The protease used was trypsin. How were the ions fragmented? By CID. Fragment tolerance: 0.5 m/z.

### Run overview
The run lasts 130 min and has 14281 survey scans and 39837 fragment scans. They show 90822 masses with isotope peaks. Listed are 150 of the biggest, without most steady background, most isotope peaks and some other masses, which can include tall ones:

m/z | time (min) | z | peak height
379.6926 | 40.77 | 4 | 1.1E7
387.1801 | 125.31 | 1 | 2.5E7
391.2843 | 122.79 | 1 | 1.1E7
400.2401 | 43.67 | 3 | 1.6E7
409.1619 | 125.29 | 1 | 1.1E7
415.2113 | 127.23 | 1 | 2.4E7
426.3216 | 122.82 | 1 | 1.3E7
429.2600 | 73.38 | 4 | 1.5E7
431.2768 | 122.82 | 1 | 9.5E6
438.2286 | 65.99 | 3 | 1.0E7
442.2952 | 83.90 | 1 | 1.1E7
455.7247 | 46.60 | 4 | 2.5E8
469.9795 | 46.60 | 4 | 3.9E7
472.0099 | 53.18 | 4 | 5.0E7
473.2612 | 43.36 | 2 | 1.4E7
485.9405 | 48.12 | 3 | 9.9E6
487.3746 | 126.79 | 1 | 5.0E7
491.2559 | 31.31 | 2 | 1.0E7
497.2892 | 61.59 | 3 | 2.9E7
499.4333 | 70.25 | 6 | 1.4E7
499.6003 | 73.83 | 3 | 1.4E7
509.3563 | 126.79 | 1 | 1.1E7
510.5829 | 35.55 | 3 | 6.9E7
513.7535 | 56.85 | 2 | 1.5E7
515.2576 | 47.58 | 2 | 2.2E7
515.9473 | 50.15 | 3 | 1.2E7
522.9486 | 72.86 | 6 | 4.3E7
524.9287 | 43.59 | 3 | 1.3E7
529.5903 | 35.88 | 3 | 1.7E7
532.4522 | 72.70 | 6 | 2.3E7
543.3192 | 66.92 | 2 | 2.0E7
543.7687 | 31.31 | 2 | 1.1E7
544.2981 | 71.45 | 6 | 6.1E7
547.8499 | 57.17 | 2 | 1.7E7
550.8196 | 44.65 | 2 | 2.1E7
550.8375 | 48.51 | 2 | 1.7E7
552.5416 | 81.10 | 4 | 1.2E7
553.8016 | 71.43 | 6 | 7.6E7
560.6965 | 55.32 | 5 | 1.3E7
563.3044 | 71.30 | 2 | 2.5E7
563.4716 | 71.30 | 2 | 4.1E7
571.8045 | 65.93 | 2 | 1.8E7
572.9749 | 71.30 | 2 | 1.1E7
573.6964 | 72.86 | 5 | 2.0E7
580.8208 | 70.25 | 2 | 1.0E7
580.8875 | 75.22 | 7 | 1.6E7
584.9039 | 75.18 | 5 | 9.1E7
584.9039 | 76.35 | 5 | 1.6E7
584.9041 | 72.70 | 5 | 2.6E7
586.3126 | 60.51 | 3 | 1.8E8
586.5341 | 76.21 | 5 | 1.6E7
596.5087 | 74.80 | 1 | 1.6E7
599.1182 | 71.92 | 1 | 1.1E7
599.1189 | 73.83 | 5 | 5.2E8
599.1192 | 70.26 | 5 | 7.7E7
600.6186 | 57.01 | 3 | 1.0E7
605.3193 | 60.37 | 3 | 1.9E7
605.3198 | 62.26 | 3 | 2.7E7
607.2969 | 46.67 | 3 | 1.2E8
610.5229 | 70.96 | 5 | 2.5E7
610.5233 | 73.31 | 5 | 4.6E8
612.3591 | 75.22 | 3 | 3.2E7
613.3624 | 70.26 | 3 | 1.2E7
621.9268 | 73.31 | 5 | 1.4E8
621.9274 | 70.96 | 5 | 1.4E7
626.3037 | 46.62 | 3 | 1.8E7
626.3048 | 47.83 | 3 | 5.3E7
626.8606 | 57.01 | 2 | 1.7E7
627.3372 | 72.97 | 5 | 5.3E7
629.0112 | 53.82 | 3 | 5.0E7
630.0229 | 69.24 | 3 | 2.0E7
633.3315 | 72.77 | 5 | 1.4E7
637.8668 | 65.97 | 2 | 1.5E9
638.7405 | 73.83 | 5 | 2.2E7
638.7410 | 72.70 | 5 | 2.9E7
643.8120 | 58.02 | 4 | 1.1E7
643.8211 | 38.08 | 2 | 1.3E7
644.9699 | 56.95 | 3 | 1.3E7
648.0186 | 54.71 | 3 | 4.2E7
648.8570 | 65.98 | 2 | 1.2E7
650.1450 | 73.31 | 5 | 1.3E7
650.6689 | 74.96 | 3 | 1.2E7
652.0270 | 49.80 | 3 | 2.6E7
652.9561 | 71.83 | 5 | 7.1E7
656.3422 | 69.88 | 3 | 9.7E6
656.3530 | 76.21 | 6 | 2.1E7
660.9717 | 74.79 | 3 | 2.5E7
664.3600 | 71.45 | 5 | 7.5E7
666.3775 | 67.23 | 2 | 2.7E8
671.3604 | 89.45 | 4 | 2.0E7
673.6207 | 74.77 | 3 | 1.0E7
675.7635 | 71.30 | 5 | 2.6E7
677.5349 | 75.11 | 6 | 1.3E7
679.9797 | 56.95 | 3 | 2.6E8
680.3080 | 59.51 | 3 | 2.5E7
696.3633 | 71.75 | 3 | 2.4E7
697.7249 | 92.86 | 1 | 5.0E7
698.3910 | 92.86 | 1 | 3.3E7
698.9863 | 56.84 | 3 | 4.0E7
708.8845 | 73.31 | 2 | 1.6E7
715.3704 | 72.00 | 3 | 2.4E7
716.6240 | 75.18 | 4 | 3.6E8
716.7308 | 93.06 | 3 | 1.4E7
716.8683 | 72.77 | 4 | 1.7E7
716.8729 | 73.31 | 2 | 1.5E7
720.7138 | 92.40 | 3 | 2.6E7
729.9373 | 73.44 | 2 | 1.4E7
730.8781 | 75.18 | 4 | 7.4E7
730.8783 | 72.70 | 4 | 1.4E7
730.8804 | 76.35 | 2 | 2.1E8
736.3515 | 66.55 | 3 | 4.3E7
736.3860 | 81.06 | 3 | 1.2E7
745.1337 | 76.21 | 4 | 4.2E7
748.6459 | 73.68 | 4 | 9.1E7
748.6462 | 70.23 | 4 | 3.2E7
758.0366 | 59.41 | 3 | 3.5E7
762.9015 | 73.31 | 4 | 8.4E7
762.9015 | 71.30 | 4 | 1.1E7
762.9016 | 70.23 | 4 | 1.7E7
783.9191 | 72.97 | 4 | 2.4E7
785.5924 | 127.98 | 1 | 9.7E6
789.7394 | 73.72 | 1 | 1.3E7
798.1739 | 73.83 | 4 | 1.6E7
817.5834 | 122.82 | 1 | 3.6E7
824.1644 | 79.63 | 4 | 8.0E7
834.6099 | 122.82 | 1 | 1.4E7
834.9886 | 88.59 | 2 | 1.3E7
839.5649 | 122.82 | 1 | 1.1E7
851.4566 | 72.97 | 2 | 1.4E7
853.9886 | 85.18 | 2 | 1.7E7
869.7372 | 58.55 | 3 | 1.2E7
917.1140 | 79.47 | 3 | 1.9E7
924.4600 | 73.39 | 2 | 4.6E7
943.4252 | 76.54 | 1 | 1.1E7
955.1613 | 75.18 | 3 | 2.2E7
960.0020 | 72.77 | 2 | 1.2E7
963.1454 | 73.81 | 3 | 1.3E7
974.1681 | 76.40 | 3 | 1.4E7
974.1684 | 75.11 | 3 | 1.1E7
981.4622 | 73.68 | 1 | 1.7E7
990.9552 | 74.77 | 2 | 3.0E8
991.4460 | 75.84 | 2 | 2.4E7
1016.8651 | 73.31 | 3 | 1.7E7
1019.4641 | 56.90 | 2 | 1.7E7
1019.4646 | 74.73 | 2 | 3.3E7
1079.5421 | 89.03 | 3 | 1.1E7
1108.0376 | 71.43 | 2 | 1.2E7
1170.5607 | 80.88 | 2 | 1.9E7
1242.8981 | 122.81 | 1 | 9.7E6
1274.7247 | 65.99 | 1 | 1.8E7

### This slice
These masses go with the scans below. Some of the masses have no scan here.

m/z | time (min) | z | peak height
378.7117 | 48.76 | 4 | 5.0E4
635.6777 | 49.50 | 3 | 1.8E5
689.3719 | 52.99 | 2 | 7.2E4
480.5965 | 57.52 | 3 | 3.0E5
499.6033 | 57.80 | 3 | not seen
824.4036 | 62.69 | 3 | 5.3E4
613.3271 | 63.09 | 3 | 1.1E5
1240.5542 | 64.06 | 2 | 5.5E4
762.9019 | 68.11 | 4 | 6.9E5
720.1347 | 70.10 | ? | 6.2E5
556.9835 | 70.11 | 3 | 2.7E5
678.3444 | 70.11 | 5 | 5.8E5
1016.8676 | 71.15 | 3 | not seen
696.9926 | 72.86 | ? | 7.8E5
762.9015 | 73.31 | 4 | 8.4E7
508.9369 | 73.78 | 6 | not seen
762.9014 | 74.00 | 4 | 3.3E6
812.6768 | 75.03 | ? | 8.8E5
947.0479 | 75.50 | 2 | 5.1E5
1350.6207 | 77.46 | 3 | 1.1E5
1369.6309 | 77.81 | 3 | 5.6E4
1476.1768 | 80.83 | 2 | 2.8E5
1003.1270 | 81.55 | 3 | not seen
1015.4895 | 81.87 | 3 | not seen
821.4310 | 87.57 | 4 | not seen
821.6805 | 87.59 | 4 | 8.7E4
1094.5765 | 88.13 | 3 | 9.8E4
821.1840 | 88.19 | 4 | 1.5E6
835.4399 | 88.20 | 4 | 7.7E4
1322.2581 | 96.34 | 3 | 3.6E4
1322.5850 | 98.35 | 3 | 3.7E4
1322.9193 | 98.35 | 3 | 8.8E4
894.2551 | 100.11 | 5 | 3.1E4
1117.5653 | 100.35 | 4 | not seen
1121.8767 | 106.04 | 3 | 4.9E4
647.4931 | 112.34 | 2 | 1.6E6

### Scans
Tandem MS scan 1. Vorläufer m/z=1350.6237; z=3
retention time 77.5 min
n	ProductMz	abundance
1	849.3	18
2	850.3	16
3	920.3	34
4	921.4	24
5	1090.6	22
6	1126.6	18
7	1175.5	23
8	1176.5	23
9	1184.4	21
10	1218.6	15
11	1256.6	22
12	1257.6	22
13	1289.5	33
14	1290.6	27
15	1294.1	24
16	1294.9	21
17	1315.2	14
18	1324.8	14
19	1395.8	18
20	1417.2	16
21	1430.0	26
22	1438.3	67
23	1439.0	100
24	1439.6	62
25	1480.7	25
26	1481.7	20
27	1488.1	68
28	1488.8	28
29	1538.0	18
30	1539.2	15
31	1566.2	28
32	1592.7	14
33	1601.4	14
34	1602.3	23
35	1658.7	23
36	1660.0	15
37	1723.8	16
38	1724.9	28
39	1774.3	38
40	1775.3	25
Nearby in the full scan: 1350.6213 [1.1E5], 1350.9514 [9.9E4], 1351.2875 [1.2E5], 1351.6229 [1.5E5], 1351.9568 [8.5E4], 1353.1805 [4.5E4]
Sequence: GILGYTEDQVVSC[Carbamidomethyl]DFNSNSHSSTFDAGAGIALNDNFVK
Est. probability: 0.90
Peaks accounted for:
920.3  y8+
1090.6  y10+
1218.6  y12+
1289.5  y13+
1126.6  y22++
1257.6  y24++
1438.3  y27++
1488.1  y28++
1658.7  y31++
1294.1  y36+++
1175.5  b11+
1480.7  b28++
849.3  y7+ or b8+
1601.4  y30++ or b31++
921.4  y8+ isotope
1290.6  y13+ isotope

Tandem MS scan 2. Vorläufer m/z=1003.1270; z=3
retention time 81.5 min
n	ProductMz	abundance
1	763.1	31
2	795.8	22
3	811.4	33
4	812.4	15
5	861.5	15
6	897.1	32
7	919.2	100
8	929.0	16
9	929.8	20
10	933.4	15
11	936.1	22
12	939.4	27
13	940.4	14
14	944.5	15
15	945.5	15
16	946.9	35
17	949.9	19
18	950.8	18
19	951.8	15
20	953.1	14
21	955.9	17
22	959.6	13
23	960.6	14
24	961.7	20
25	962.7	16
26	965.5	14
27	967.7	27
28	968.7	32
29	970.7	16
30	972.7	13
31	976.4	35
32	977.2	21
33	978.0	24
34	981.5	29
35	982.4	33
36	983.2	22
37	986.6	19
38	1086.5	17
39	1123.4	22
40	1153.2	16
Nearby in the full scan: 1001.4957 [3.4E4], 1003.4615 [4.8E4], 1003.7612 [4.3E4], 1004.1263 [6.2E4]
Sequence: [Carbamidomethyl]-C[Carbamidomethyl]C[Carbamidomethyl]AEANPPAC[Carbamidomethyl]YGTVLAEFQPLVEEPK
Est. probability: 0.35
Peaks accounted for:
811.4  y7+
939.4  y8+
1086.5  y9+
763.1  b6+
861.5  b15++
897.1  b16++
961.7  b17++
812.4  y7+ isotope
940.4  y8+ isotope

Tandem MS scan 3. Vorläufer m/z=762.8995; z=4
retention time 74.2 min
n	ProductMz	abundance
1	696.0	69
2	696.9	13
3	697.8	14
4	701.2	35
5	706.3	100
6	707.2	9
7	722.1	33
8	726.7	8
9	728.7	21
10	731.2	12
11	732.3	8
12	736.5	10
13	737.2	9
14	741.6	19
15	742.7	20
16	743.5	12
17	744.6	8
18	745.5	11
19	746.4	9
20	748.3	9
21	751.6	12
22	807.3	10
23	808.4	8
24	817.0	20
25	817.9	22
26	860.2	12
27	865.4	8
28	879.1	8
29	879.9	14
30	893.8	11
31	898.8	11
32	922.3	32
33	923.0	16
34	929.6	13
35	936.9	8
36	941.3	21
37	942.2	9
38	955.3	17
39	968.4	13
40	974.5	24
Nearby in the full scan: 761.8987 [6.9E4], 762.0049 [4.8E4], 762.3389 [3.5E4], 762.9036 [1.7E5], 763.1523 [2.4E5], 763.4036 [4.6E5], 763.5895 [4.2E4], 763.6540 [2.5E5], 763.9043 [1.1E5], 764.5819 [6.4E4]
Sequence: [Carbamidomethyl]-KVADALANAAGHLDDLPGALSALSDLHAHK
Est. probability: 0.15
Could also be: KVADALANAAGH[Carbamidomethyl]LDDLPGALSALSDLHAHK, probability 0.10
Peaks accounted for (best match):
807.3  y7+
936.9  y18++
922.3  y28+++
817.0  b16++
865.4  b17++
929.6  b19++

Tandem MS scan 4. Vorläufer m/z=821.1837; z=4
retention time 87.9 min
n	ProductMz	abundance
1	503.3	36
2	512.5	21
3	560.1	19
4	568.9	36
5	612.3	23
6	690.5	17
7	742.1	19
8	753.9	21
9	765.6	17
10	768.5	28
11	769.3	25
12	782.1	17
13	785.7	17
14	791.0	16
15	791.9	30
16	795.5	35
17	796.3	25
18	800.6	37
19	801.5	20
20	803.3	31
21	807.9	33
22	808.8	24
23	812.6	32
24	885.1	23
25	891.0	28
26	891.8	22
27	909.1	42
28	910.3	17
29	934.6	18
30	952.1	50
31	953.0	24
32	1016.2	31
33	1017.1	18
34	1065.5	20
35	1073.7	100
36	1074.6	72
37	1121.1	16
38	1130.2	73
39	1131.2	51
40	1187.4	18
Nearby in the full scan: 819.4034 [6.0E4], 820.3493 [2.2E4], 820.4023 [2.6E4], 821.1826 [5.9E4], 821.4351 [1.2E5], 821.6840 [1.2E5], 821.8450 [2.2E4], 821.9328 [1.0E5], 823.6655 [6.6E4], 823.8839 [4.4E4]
Sequence: IRVENPNSLLDQSTALLTLWVDREGENAK
Est. probability: 0.90
Peaks accounted for:
803.3  y7+
952.1  y17++
1016.2  y18++
1073.7  y19++
1130.2  y20++
753.9  y20+++
891.0  y24+++
612.3  b5+
512.5  b9++
568.9  b10++
690.5  b12++
1121.1  y20-H2O++

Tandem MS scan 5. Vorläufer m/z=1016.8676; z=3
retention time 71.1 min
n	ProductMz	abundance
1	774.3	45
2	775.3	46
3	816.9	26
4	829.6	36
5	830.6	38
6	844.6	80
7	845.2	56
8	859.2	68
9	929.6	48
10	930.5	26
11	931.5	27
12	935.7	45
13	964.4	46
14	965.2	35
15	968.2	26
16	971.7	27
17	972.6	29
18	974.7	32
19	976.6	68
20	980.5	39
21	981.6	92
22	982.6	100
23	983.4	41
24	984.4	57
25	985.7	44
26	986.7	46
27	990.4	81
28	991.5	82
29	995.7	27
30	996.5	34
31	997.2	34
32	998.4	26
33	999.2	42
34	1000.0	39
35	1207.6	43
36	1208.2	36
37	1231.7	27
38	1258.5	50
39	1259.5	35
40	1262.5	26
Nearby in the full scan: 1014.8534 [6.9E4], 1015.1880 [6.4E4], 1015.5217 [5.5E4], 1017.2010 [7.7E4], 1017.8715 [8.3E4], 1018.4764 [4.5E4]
Sequence: no peptide assigned

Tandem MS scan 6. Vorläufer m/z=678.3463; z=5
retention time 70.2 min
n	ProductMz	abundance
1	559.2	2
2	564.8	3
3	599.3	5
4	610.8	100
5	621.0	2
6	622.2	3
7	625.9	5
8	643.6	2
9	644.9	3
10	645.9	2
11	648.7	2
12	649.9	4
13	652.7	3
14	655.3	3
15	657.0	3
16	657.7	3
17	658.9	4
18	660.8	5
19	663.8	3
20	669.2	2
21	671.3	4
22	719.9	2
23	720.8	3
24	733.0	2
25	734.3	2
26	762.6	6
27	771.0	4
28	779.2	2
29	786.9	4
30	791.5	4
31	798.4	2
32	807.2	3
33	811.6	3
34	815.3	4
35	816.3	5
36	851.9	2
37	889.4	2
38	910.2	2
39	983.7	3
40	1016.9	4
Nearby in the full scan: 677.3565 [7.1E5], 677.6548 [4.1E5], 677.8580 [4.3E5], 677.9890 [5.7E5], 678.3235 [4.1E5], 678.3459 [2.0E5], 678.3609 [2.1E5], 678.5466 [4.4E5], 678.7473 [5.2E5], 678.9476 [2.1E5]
Sequence: no peptide assigned

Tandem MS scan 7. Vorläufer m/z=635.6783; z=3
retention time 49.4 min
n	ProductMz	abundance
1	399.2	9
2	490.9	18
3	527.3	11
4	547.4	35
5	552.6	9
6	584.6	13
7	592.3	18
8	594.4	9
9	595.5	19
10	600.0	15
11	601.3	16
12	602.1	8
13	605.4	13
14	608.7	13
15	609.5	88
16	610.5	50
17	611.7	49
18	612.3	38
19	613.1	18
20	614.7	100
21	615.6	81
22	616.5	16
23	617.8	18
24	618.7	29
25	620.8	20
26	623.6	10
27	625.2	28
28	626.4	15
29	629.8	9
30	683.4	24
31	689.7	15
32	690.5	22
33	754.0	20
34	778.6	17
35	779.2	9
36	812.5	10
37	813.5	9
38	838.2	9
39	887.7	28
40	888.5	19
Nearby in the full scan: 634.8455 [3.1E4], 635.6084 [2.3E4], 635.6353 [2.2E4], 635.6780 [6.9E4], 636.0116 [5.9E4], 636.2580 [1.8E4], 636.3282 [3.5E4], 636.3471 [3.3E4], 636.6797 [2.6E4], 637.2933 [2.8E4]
Sequence: RSHAEDLGNLEGVKPAVL
Est. probability: 0.99
Peaks accounted for:
399.2  y4+
527.3  y5+
626.4  y6+
683.4  y7+
812.5  y8+
605.4  y12++
490.9  b9++
547.4  b10++
838.2  b16++
887.7  b17++
754.0  b14++ or y15-H2O++
629.8  precursor-H2O+++

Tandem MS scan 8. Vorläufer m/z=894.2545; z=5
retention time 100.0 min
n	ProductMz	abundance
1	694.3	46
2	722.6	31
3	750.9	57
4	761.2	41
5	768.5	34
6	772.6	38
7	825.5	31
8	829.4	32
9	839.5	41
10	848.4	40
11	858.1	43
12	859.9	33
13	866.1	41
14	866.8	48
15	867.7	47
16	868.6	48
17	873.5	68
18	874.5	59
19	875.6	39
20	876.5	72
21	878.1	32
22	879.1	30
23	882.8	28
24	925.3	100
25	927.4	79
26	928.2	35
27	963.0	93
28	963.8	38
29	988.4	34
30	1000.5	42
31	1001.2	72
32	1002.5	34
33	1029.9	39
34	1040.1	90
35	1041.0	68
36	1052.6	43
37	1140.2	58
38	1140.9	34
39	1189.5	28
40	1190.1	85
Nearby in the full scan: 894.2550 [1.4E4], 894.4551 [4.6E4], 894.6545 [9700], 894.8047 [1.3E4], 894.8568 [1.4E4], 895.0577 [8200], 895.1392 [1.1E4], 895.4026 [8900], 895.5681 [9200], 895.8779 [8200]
Sequence: HQLLEAEMLAREDPLKDLNDLAQELISSGTFNIDQIEEK as its M+1 isotope
Est. probability: 0.85
Peaks accounted for:
988.4  y8+

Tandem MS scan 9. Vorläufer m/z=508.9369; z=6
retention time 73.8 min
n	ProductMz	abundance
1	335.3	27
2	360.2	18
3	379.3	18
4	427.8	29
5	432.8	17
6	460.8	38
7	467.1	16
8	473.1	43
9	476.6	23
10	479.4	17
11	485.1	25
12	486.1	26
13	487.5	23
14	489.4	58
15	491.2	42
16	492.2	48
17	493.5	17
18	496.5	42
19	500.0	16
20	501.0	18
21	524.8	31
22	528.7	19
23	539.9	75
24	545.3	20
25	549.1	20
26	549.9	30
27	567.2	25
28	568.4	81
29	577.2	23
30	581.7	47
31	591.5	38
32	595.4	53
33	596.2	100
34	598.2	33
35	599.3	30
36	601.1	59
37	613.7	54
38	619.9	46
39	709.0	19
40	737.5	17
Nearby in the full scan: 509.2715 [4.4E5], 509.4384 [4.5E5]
Sequence: KVADALANAAGH[Carbamidomethyl]LDDLPGALSALSDLHAHK
Est. probability: 0.10
Could also be: KVADALANAAGHLDDLPGALSALSDLH[Carbamidomethyl]AHK, probability 0.05; KVADALANAAGHLDDLPGALSALSDLHAH[Carbamidomethyl]K, probability 0.05; [Carbamidomethyl]-KVADALANAAGHLDDLPGALSALSDLHAHK, probability 0.05
Peaks accounted for (best match):
492.2  y4+
549.1  y16+++
485.1  b5+
598.2  b6+
335.3  b7++
427.8  b9++
467.1  b5-H2O+
709.0  y14++ or y20+++

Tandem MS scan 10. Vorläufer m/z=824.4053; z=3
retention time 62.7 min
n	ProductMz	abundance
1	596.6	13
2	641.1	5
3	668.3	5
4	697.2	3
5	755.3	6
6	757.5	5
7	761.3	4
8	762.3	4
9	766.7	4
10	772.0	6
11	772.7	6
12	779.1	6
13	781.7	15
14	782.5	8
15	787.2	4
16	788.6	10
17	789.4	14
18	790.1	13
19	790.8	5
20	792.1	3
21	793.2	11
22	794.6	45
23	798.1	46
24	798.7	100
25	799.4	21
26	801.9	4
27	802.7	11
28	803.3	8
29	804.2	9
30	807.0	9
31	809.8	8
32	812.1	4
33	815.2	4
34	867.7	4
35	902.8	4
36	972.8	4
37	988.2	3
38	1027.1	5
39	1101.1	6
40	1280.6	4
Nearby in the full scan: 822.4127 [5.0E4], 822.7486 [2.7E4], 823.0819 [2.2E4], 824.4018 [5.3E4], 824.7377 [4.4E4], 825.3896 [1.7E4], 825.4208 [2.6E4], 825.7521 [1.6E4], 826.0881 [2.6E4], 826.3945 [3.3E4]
Sequence: unknown

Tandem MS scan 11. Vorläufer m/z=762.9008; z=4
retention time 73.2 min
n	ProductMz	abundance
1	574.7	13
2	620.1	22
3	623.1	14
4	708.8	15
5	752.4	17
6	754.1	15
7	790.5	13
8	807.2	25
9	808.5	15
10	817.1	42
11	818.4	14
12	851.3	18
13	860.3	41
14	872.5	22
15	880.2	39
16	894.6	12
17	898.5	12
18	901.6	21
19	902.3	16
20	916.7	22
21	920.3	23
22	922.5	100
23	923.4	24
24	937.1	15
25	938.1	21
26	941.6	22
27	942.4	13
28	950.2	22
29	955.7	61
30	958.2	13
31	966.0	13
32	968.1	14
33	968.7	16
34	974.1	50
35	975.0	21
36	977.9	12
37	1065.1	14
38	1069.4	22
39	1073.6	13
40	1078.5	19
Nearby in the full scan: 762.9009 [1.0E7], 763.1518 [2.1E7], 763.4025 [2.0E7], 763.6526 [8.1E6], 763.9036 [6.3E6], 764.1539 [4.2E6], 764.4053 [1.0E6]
Sequence: [Carbamidomethyl]-KVADALANAAGHLDDLPGALSALSDLHAHK
Est. probability: 0.15
Could also be: KVADALANAAGH[Carbamidomethyl]LDDLPGALSALSDLHAHK, probability 0.05; KVAD[Carbamidomethyl]ALANAAGHLDDLPGALSALSDLHAHK, probability 0.05
Peaks accounted for (best match):
807.2  y7+
920.3  y8+
1078.5  y10+
880.2  y17++
937.1  y18++
1069.4  y21++
860.3  y26+++
817.1  b16++
1065.1  b22++
922.5  b28+++ or y28+++

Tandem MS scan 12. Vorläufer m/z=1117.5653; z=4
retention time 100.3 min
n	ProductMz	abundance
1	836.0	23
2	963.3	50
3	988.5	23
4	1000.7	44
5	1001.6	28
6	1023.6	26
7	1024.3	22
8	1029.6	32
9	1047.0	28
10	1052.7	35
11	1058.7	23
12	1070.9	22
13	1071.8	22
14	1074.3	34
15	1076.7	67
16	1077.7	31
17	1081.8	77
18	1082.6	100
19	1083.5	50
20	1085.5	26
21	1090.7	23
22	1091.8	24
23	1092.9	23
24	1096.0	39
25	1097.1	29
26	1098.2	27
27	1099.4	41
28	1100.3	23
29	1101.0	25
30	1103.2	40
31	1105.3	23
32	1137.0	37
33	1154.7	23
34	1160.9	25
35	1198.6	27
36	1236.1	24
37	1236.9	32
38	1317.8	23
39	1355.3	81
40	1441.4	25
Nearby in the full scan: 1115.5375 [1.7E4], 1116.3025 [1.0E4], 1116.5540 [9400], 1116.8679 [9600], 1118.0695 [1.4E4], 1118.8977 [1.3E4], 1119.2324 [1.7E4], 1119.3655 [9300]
Sequence: unassigned

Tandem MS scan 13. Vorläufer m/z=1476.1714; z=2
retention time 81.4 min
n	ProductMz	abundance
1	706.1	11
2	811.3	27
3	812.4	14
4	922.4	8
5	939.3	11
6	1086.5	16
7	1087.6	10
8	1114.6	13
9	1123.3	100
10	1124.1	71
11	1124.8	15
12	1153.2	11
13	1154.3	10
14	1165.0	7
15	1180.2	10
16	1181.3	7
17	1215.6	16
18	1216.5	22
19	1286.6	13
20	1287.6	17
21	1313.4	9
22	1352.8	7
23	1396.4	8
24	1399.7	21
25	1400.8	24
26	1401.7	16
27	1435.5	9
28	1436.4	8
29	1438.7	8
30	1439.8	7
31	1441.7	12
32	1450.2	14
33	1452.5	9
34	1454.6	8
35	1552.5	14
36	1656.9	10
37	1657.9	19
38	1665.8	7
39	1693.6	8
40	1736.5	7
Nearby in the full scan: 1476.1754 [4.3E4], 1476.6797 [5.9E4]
Sequence: C[Carbamidomethyl]C[Carbamidomethyl]AEAN[Deamidated]PPAC[Carbamidomethyl]YGTVLAEFQPLVEEPK
Est. probability: 0.40
Could also be: C[Carbamidomethyl]C[Carbamidomethyl]AEANPPAC[Carbamidomethyl]YGTVLAEFQPLVEEPK as its M+1 isotope, probability 0.05
Peaks accounted for (best match):
811.3  y7+
1086.5  y9+
1215.6  y10+
1286.6  y11+
1399.7  y12+
1656.9  y15+
1123.3  y20++
1216.5  y22++
1396.4  y25++
1552.5  b14+
1665.8  b15+
1736.5  b16+
922.4  y8-NH3+
1435.5  b13-H2O+
812.4  y7+ isotope
1087.6  y9+ isotope

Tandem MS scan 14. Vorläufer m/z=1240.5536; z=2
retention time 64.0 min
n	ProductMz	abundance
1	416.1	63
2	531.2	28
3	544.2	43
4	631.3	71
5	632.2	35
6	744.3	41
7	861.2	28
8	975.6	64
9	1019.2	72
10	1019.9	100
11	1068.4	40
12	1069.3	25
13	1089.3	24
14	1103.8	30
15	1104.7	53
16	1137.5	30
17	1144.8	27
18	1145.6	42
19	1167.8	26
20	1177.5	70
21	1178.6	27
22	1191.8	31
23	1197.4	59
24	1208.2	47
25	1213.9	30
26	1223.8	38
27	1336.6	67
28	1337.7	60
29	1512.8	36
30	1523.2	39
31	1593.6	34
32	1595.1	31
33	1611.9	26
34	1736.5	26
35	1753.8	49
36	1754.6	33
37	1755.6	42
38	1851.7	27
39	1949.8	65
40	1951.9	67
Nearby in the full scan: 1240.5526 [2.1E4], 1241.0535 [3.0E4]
Sequence: C[Carbamidomethyl]LAVSPVC[Carbamidomethyl]AWC[Carbamidomethyl]SDETLSQGSPR
Est. probability: 0.99
Peaks accounted for:
416.1  y4+
544.2  y5+
631.3  y6+
744.3  y7+
1089.3  y10+
1336.6  y12+
1593.6  y14+
1753.8  y15+
1949.8  y17+
975.6  y17++
1019.2  y18++
1068.4  y19++
1103.8  y20++
531.2  b5+
632.2  y6+ isotope
1337.7  y12+ isotope

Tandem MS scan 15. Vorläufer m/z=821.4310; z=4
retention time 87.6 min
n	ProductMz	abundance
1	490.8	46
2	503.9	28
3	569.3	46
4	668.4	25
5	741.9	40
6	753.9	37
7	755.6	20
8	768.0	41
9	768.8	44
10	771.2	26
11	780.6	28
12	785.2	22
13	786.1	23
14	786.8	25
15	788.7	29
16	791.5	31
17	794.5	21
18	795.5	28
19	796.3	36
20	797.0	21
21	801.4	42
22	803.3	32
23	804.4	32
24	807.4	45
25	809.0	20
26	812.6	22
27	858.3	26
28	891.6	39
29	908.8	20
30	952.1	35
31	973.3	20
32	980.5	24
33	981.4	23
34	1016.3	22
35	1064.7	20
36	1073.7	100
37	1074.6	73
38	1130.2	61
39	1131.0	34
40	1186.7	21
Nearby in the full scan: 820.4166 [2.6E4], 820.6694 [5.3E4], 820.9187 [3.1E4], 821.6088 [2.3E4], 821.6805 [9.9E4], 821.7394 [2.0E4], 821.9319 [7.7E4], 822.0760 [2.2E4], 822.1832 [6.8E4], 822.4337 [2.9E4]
Sequence: IRVENPN[Deamidated]SLLDQSTALLTLWVDREGENAK
Est. probability: 0.35
Could also be: IRVEN[Deamidated]PNSLLDQSTALLTLWVDREGENAK, probability 0.30; IR[Deamidated]VENPNSLLDQSTALLTLWVDREGENAK, probability 0.10
Peaks accounted for (best match):
803.3  y7+
858.3  y15++
908.8  y16++
952.1  y17++
1016.3  y18++
1073.7  y19++
1130.2  y20++
753.9  y20+++
1186.7  y21++
791.5  y21+++
891.6  y24+++
569.3  b10++
785.2  b14++
1064.7  y19-H2O++

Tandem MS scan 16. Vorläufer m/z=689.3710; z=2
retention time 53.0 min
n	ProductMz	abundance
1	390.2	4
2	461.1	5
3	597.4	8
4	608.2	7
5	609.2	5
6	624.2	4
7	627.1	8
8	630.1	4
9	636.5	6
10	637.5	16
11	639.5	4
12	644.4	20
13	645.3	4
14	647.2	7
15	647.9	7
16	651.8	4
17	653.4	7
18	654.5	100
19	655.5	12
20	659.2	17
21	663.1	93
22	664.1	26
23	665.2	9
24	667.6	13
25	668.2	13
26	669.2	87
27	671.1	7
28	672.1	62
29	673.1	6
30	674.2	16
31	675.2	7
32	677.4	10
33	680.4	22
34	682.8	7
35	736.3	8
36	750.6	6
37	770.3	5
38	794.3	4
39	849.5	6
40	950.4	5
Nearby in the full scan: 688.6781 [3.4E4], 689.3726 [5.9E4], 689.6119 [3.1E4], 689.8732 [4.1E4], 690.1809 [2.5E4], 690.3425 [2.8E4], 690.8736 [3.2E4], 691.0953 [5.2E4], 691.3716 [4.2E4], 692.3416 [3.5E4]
Sequence: AITAATLQFAE[Carbamidomethyl]GK
Est. probability: 0.35
Peaks accounted for:
390.2  y3+
461.1  y4+
608.2  y5+
736.3  y6+
849.5  y7+
950.4  y8+
597.4  y11++
770.3  b8+
680.4  precursor-H2O++

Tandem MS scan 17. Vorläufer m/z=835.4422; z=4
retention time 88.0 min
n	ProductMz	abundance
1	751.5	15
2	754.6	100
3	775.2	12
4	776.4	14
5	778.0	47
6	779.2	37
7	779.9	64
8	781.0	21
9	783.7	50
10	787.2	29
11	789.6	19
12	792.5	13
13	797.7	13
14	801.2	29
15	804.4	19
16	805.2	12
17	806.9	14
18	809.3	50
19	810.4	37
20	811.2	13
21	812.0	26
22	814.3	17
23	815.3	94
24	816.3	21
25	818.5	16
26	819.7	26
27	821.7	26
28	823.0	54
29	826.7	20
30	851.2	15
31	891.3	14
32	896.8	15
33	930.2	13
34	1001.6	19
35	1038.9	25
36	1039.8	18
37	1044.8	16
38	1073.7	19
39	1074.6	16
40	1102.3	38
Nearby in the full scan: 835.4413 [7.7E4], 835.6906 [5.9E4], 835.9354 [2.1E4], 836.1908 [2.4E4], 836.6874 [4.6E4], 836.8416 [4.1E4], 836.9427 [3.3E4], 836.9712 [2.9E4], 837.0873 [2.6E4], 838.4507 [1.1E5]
Sequence: no confident match

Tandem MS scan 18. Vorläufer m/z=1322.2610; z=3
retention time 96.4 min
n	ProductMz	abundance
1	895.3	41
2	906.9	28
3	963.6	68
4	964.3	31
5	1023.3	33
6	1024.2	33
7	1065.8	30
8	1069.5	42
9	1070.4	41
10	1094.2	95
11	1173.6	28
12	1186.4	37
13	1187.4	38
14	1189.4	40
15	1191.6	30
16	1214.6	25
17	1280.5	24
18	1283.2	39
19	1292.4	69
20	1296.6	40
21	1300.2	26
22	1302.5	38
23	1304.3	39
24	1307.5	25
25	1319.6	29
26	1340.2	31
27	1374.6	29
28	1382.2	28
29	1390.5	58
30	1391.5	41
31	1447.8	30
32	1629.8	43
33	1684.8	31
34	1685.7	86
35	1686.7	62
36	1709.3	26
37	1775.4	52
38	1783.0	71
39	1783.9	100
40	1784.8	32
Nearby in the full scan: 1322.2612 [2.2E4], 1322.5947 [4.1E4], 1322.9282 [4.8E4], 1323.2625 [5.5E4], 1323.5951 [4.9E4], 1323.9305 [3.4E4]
Sequence: ATEVPVSWDSFNNGDC[Carbamidomethyl]FILDLGNNIYQWC[Carbamidomethyl]GSGSNK
Est. probability: 0.90
Peaks accounted for:
895.3  y8+
1023.3  y9+
1186.4  y10+
906.9  y16++
963.6  y17++
1173.6  y20++
1684.8  y29++
1783.0  y31++
964.3  b17++
1390.5  b25++
1307.5  y23-H2O++

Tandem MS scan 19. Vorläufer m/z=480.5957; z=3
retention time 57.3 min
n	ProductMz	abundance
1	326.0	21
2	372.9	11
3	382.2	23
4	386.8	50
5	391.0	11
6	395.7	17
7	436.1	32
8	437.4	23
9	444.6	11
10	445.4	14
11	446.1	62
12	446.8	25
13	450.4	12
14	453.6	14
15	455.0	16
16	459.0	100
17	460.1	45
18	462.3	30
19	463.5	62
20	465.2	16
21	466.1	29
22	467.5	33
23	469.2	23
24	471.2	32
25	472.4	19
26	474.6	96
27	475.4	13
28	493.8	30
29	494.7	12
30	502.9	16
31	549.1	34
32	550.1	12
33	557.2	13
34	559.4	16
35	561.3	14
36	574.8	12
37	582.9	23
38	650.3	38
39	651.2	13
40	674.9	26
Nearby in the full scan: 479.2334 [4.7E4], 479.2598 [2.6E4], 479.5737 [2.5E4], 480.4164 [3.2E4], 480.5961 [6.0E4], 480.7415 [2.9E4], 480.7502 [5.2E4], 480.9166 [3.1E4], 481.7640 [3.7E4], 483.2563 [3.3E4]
Sequence: RGQSFTITLNFR
Est. probability: 0.95
Peaks accounted for:
436.1  y3+
549.1  y4+
650.3  y5+
382.2  y6++
395.7  b7++
446.1  b8++
502.9  b9++
474.6  precursor-H2O+++
550.1  y4+ isotope
651.2  y5+ isotope

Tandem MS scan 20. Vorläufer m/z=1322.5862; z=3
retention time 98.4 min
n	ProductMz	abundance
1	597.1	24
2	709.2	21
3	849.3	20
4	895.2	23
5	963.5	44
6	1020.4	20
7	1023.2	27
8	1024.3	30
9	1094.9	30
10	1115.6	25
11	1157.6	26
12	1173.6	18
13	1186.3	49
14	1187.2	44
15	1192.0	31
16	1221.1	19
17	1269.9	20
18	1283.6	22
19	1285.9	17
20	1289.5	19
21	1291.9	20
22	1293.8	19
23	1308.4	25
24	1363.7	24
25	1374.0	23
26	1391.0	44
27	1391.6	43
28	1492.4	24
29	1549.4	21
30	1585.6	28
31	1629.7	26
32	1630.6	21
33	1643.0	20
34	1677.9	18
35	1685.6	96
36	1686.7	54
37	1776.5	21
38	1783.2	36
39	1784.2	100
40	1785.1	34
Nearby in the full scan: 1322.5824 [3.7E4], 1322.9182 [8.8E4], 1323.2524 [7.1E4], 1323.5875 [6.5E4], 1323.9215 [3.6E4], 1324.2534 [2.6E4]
Against scan 18, the neutral mass is about 0.98 Da heavier. Shared peaks include scan 18's y8+, y9+, y10+, y17++, y20++ and y31++.
Sequence: ATEVPVSWDSFNN[Deamidated]GDC[Carbamidomethyl]FILDLGNNIYQWC[Carbamidomethyl]GSGSNK
Est. probability: 0.60
Could also be: ATEVPVSWDSFN[Deamidated]NGDC[Carbamidomethyl]FILDLGNNIYQWC[Carbamidomethyl]GSGSNK, probability 0.10; ATEVPVSWDSFNNGDC[Carbamidomethyl]FILDLGN[Deamidated]NIYQWC[Carbamidomethyl]GSGSNK, probability 0.05
Peaks accounted for (best match):
709.2  y7+
895.2  y8+
1023.2  y9+
1186.3  y10+
849.3  y15++
963.5  y17++
1173.6  y20++
1374.0  y24++
1685.6  y29++
1783.2  y31++
597.1  b6+
1192.0  b21++
1391.0  b25++
1629.7  b28++
1308.4  y23-NH3++ or y23-H2O++
1187.2  y10+ isotope

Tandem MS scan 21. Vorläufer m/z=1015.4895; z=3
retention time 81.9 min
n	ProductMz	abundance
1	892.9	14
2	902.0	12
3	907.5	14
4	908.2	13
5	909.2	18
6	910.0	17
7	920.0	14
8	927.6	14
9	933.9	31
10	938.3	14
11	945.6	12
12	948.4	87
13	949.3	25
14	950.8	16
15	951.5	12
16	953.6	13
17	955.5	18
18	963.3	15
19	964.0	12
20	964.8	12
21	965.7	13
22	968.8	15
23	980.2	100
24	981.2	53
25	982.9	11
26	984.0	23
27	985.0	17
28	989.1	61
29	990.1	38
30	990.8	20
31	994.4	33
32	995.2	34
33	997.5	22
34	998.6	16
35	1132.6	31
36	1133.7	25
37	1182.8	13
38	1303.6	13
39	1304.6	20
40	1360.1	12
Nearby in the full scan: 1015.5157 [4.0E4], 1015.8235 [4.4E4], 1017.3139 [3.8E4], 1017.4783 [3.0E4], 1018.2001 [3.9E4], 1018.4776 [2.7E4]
Sequence: no peptide assigned

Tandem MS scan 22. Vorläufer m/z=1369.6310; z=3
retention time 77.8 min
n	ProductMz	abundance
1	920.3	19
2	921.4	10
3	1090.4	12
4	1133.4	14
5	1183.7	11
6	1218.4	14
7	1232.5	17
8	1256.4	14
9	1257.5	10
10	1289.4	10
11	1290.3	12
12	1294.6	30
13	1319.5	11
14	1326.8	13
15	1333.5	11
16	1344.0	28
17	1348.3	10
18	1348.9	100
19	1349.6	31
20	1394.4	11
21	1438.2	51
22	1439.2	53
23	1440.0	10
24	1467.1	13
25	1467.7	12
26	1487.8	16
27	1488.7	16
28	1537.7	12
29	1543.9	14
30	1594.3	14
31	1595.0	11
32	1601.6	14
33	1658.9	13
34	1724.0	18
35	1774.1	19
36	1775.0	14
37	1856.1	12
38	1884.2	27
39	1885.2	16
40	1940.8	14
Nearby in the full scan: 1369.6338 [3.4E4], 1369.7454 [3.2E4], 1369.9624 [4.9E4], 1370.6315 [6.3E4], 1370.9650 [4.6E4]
Sequence: [Carbamidomethyl]-GILGYTEDQVVSC[Carbamidomethyl]DFNSNSHSSTFDAGAGIALNDNFVK
Est. probability: 0.35
Peaks accounted for:
920.3  y8+
1090.4  y10+
1218.4  y12+
1183.7  y23++
1394.4  y26++
1438.2  y27++
1487.8  y28++
1601.6  y30++
1658.9  y31++
1774.1  y33++
1884.2  y35++
1940.8  y36++
1133.4  b10+
1232.5  b11+
1319.5  b12+
1537.7  b29++
1594.3  b30++
921.4  y8+ isotope

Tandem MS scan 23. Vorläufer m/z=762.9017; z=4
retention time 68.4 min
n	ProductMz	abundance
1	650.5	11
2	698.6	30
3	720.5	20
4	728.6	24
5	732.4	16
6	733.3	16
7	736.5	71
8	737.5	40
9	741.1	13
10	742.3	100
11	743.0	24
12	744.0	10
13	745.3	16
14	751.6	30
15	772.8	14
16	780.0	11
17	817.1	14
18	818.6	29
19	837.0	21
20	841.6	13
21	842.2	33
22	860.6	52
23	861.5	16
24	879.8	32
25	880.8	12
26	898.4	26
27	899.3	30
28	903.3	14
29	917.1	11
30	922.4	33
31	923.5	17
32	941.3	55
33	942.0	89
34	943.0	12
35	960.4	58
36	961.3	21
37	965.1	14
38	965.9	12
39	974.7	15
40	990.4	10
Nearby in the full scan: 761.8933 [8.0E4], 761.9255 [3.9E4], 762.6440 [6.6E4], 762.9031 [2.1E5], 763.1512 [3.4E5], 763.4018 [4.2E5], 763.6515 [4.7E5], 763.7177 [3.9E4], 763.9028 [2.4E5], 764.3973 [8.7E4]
Sequence: not identified

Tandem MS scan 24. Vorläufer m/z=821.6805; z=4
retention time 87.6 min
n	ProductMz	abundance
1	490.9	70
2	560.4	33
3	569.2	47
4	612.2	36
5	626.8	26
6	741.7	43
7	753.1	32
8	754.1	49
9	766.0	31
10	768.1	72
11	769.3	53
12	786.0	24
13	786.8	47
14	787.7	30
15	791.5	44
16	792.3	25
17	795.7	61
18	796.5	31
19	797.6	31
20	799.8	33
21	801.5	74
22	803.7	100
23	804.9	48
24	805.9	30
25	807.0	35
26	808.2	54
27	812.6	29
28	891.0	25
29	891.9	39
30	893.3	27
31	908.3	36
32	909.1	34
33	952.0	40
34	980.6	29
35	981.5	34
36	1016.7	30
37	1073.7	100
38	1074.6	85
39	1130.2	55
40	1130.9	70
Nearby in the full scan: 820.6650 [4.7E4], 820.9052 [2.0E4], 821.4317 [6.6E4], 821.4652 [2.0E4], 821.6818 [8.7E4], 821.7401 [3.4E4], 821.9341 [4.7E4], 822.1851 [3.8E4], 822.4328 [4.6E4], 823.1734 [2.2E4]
Sequence: IRVENPN[Deamidated]SLLDQSTALLTLWVDREGENAK as its M+1 isotope
Est. probability: 0.70
Peaks accounted for:
908.3  y16++
952.0  y17++
1073.7  y19++
1130.2  y20++
612.2  b5+
626.8  b11++
893.3  b8-H2O+

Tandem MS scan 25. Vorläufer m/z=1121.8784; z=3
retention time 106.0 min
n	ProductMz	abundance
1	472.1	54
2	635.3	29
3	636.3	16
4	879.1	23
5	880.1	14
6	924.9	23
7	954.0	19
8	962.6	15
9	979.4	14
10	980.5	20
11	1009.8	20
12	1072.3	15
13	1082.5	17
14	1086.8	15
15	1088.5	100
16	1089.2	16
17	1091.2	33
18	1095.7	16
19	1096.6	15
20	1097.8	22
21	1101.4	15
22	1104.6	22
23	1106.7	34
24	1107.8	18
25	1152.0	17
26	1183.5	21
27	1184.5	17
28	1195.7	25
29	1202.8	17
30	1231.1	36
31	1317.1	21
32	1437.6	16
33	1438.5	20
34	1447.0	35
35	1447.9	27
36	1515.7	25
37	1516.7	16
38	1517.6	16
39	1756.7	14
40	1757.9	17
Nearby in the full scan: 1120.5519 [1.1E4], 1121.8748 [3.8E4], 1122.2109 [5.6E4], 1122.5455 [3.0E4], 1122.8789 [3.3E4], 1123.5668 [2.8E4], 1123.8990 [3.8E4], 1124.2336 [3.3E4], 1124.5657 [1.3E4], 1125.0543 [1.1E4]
Sequence: unknown

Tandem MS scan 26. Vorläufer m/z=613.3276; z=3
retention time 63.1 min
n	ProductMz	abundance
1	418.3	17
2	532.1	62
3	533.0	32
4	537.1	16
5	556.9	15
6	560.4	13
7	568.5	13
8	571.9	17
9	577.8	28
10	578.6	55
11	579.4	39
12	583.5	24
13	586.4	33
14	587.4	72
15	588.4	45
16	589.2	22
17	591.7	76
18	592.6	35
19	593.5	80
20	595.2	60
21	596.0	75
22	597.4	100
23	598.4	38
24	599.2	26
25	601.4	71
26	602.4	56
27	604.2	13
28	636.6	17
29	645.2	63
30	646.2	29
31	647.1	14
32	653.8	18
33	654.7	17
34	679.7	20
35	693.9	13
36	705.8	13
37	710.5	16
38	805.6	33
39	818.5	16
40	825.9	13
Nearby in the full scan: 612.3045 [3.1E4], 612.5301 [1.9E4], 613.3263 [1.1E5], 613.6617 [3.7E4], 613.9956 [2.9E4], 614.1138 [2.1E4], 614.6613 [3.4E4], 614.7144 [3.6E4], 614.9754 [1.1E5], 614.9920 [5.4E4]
Sequence: [Carbamidomethyl]-ASTLHLQTGNLLNWGR
Est. probability: 0.25
Could also be: ASTLH[Carbamidomethyl]LQTGNLLNWGR, probability 0.05
Peaks accounted for (best match):
418.3  y3+
532.1  y4+
645.2  y5+
636.6  y11++
597.4  b11++
653.8  b12++
646.2  y5+ isotope

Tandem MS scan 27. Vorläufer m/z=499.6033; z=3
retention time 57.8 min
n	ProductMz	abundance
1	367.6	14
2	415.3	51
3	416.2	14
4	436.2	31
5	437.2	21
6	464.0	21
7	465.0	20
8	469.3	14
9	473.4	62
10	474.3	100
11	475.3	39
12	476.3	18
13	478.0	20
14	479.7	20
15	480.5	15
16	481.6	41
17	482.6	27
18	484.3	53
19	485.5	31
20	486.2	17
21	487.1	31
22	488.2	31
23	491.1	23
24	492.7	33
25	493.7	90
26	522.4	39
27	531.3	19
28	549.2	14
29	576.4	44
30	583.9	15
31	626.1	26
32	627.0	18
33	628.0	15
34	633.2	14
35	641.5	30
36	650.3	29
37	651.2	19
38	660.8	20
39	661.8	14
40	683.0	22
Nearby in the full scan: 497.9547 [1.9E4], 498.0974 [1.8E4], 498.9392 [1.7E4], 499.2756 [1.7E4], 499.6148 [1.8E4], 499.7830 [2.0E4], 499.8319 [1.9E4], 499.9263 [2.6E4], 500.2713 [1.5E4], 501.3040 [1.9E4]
Compared with scan 19, the neutral mass is about 57.02 Da heavier. The peaks in common include scan 19's y3+, y4+ and y5+.
Sequence: [Carbamidomethyl]-RGQSFTITLNFR
Est. probability: 0.65
Peaks accounted for:
436.2  y3+
549.2  y4+
650.3  y5+
531.3  b9++ or y4-H2O+
493.7  precursor-H2O+++

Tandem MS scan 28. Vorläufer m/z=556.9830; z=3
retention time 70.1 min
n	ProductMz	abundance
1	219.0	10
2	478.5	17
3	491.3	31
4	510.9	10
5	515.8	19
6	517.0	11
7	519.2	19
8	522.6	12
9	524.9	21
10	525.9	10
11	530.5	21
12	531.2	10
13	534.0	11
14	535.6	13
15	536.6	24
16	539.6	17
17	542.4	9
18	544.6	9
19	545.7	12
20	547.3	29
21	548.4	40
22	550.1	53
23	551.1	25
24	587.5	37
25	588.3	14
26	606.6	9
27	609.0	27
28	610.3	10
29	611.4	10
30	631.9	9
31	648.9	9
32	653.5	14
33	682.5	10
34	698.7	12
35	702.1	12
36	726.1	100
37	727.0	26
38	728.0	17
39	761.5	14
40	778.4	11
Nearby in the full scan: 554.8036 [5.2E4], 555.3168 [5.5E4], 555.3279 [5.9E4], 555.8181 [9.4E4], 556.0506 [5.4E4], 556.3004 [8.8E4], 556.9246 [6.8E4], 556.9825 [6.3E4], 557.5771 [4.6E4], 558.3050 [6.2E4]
Sequence: ITEIIPVTGPREGGTK as its M+1 isotope
Est. probability: 0.75
Peaks accounted for:
491.3  y5+
550.1  y11++
606.6  y12++
778.4  y15++
519.2  y15+++
682.5  b13++
761.5  b15++
702.1  b14-H2O++

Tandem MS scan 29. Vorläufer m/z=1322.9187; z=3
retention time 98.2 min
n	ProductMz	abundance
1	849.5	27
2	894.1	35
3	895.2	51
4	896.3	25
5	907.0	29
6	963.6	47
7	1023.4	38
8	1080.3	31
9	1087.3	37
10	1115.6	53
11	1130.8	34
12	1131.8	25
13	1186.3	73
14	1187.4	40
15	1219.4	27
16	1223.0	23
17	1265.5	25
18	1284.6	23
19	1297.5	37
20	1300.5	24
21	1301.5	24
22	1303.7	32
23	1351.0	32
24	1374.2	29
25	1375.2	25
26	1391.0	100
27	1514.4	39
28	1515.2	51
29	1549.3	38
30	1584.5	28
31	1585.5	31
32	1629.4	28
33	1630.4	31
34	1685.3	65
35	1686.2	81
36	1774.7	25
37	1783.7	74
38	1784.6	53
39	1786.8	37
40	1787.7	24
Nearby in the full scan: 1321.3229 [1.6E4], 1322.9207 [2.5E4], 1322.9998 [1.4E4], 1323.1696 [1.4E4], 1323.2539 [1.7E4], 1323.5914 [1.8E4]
Sequence: ATEVPVSWDSFNN[Deamidated]GDC[Carbamidomethyl]FILDLGNNIYQWC[Carbamidomethyl]GSGSNK as its M+1 isotope
Est. probability: 0.70
Could also be: ATEVPVSWDSFN[Deamidated]NGDC[Carbamidomethyl]FILDLGNNIYQWC[Carbamidomethyl]GSGSNK as its M+1 isotope, probability 0.15
Peaks accounted for (best match):
895.2  y8+
1023.4  y9+
1186.3  y10+
1584.5  y14+
849.5  y15++
907.0  y16++
963.6  y17++
1374.2  y24++
1685.3  y29++
1783.7  y31++
1219.4  b11+
1391.0  b25++
1629.4  b28++
1774.7  y31-NH3++ or y31-H2O++
896.3  y8+ isotope
1187.4  y10+ isotope
1585.5  y14+ isotope

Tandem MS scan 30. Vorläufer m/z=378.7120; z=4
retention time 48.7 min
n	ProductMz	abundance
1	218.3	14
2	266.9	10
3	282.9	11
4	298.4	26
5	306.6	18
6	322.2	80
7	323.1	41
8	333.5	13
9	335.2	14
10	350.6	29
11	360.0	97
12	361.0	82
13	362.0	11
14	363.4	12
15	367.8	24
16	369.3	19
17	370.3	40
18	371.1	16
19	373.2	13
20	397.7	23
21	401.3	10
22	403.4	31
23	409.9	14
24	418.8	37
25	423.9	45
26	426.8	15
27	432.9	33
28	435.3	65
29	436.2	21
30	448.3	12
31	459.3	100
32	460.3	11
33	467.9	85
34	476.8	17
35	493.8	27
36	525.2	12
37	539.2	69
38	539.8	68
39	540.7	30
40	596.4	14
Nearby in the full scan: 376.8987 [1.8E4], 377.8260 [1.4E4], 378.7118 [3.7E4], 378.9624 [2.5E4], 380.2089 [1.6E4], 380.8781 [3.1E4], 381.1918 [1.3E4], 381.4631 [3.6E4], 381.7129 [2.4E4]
Sequence: RGRYLTVAC[Carbamidomethyl]IFR
Est. probability: 0.98
Peaks accounted for:
322.2  y2+
435.3  y3+
218.3  y3++
298.4  y4++
370.3  b3+
423.9  b7++
459.3  b8++
539.2  b9++
360.0  b9+++
436.2  y3+ isotope

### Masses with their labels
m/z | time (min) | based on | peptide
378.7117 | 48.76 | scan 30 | RGRYLTVAC[Carbamidomethyl]IFR
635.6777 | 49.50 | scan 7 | RSHAEDLGNLEGVKPAVL
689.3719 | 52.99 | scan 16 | AITAATLQFAE[Carbamidomethyl]GK (only a guess)
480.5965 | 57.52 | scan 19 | RGQSFTITLNFR
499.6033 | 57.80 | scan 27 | [Carbamidomethyl]-RGQSFTITLNFR (uncertain)
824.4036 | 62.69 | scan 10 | unknown
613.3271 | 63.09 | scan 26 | [Carbamidomethyl]-ASTLHLQTGNLLNWGR (only a guess)
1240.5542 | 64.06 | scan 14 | C[Carbamidomethyl]LAVSPVC[Carbamidomethyl]AWC[Carbamidomethyl]SDETLSQGSPR
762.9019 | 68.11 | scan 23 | unknown
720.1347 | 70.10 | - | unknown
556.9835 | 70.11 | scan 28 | ITEIIPVTGPREGGTK as its M+1 isotope (uncertain)
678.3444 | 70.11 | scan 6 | unknown
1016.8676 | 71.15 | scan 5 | unknown
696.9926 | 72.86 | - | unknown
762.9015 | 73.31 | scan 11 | [Carbamidomethyl]-KVADALANAAGHLDDLPGALSALSDLHAHK (only a guess)
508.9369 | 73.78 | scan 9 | KVADALANAAGH[Carbamidomethyl]LDDLPGALSALSDLHAHK (only a guess)
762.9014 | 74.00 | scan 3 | [Carbamidomethyl]-KVADALANAAGHLDDLPGALSALSDLHAHK (only a guess)
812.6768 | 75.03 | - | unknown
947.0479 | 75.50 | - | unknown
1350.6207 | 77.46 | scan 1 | GILGYTEDQVVSC[Carbamidomethyl]DFNSNSHSSTFDAGAGIALNDNFVK
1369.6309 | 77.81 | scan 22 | [Carbamidomethyl]-GILGYTEDQVVSC[Carbamidomethyl]DFNSNSHSSTFDAGAGIALNDNFVK (only a guess)
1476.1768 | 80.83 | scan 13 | C[Carbamidomethyl]C[Carbamidomethyl]AEAN[Deamidated]PPAC[Carbamidomethyl]YGTVLAEFQPLVEEPK (only a guess)
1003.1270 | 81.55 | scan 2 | [Carbamidomethyl]-C[Carbamidomethyl]C[Carbamidomethyl]AEANPPAC[Carbamidomethyl]YGTVLAEFQPLVEEPK (only a guess)
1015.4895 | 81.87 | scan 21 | unknown
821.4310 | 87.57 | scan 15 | IRVENPN[Deamidated]SLLDQSTALLTLWVDREGENAK (only a guess)
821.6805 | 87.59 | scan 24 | IRVENPN[Deamidated]SLLDQSTALLTLWVDREGENAK as its M+1 isotope (uncertain)
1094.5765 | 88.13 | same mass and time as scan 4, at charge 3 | IRVENPNSLLDQSTALLTLWVDREGENAK
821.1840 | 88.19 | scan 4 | IRVENPNSLLDQSTALLTLWVDREGENAK
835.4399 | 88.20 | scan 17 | unknown
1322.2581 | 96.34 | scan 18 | ATEVPVSWDSFNNGDC[Carbamidomethyl]FILDLGNNIYQWC[Carbamidomethyl]GSGSNK
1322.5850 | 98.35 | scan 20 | ATEVPVSWDSFNN[Deamidated]GDC[Carbamidomethyl]FILDLGNNIYQWC[Carbamidomethyl]GSGSNK (uncertain)
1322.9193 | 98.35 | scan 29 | ATEVPVSWDSFNN[Deamidated]GDC[Carbamidomethyl]FILDLGNNIYQWC[Carbamidomethyl]GSGSNK as its M+1 isotope (uncertain)
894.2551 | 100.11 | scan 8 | HQLLEAEMLAREDPLKDLNDLAQELISSGTFNIDQIEEK as its M+1 isotope
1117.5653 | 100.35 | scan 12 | unknown
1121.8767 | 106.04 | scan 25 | unknown
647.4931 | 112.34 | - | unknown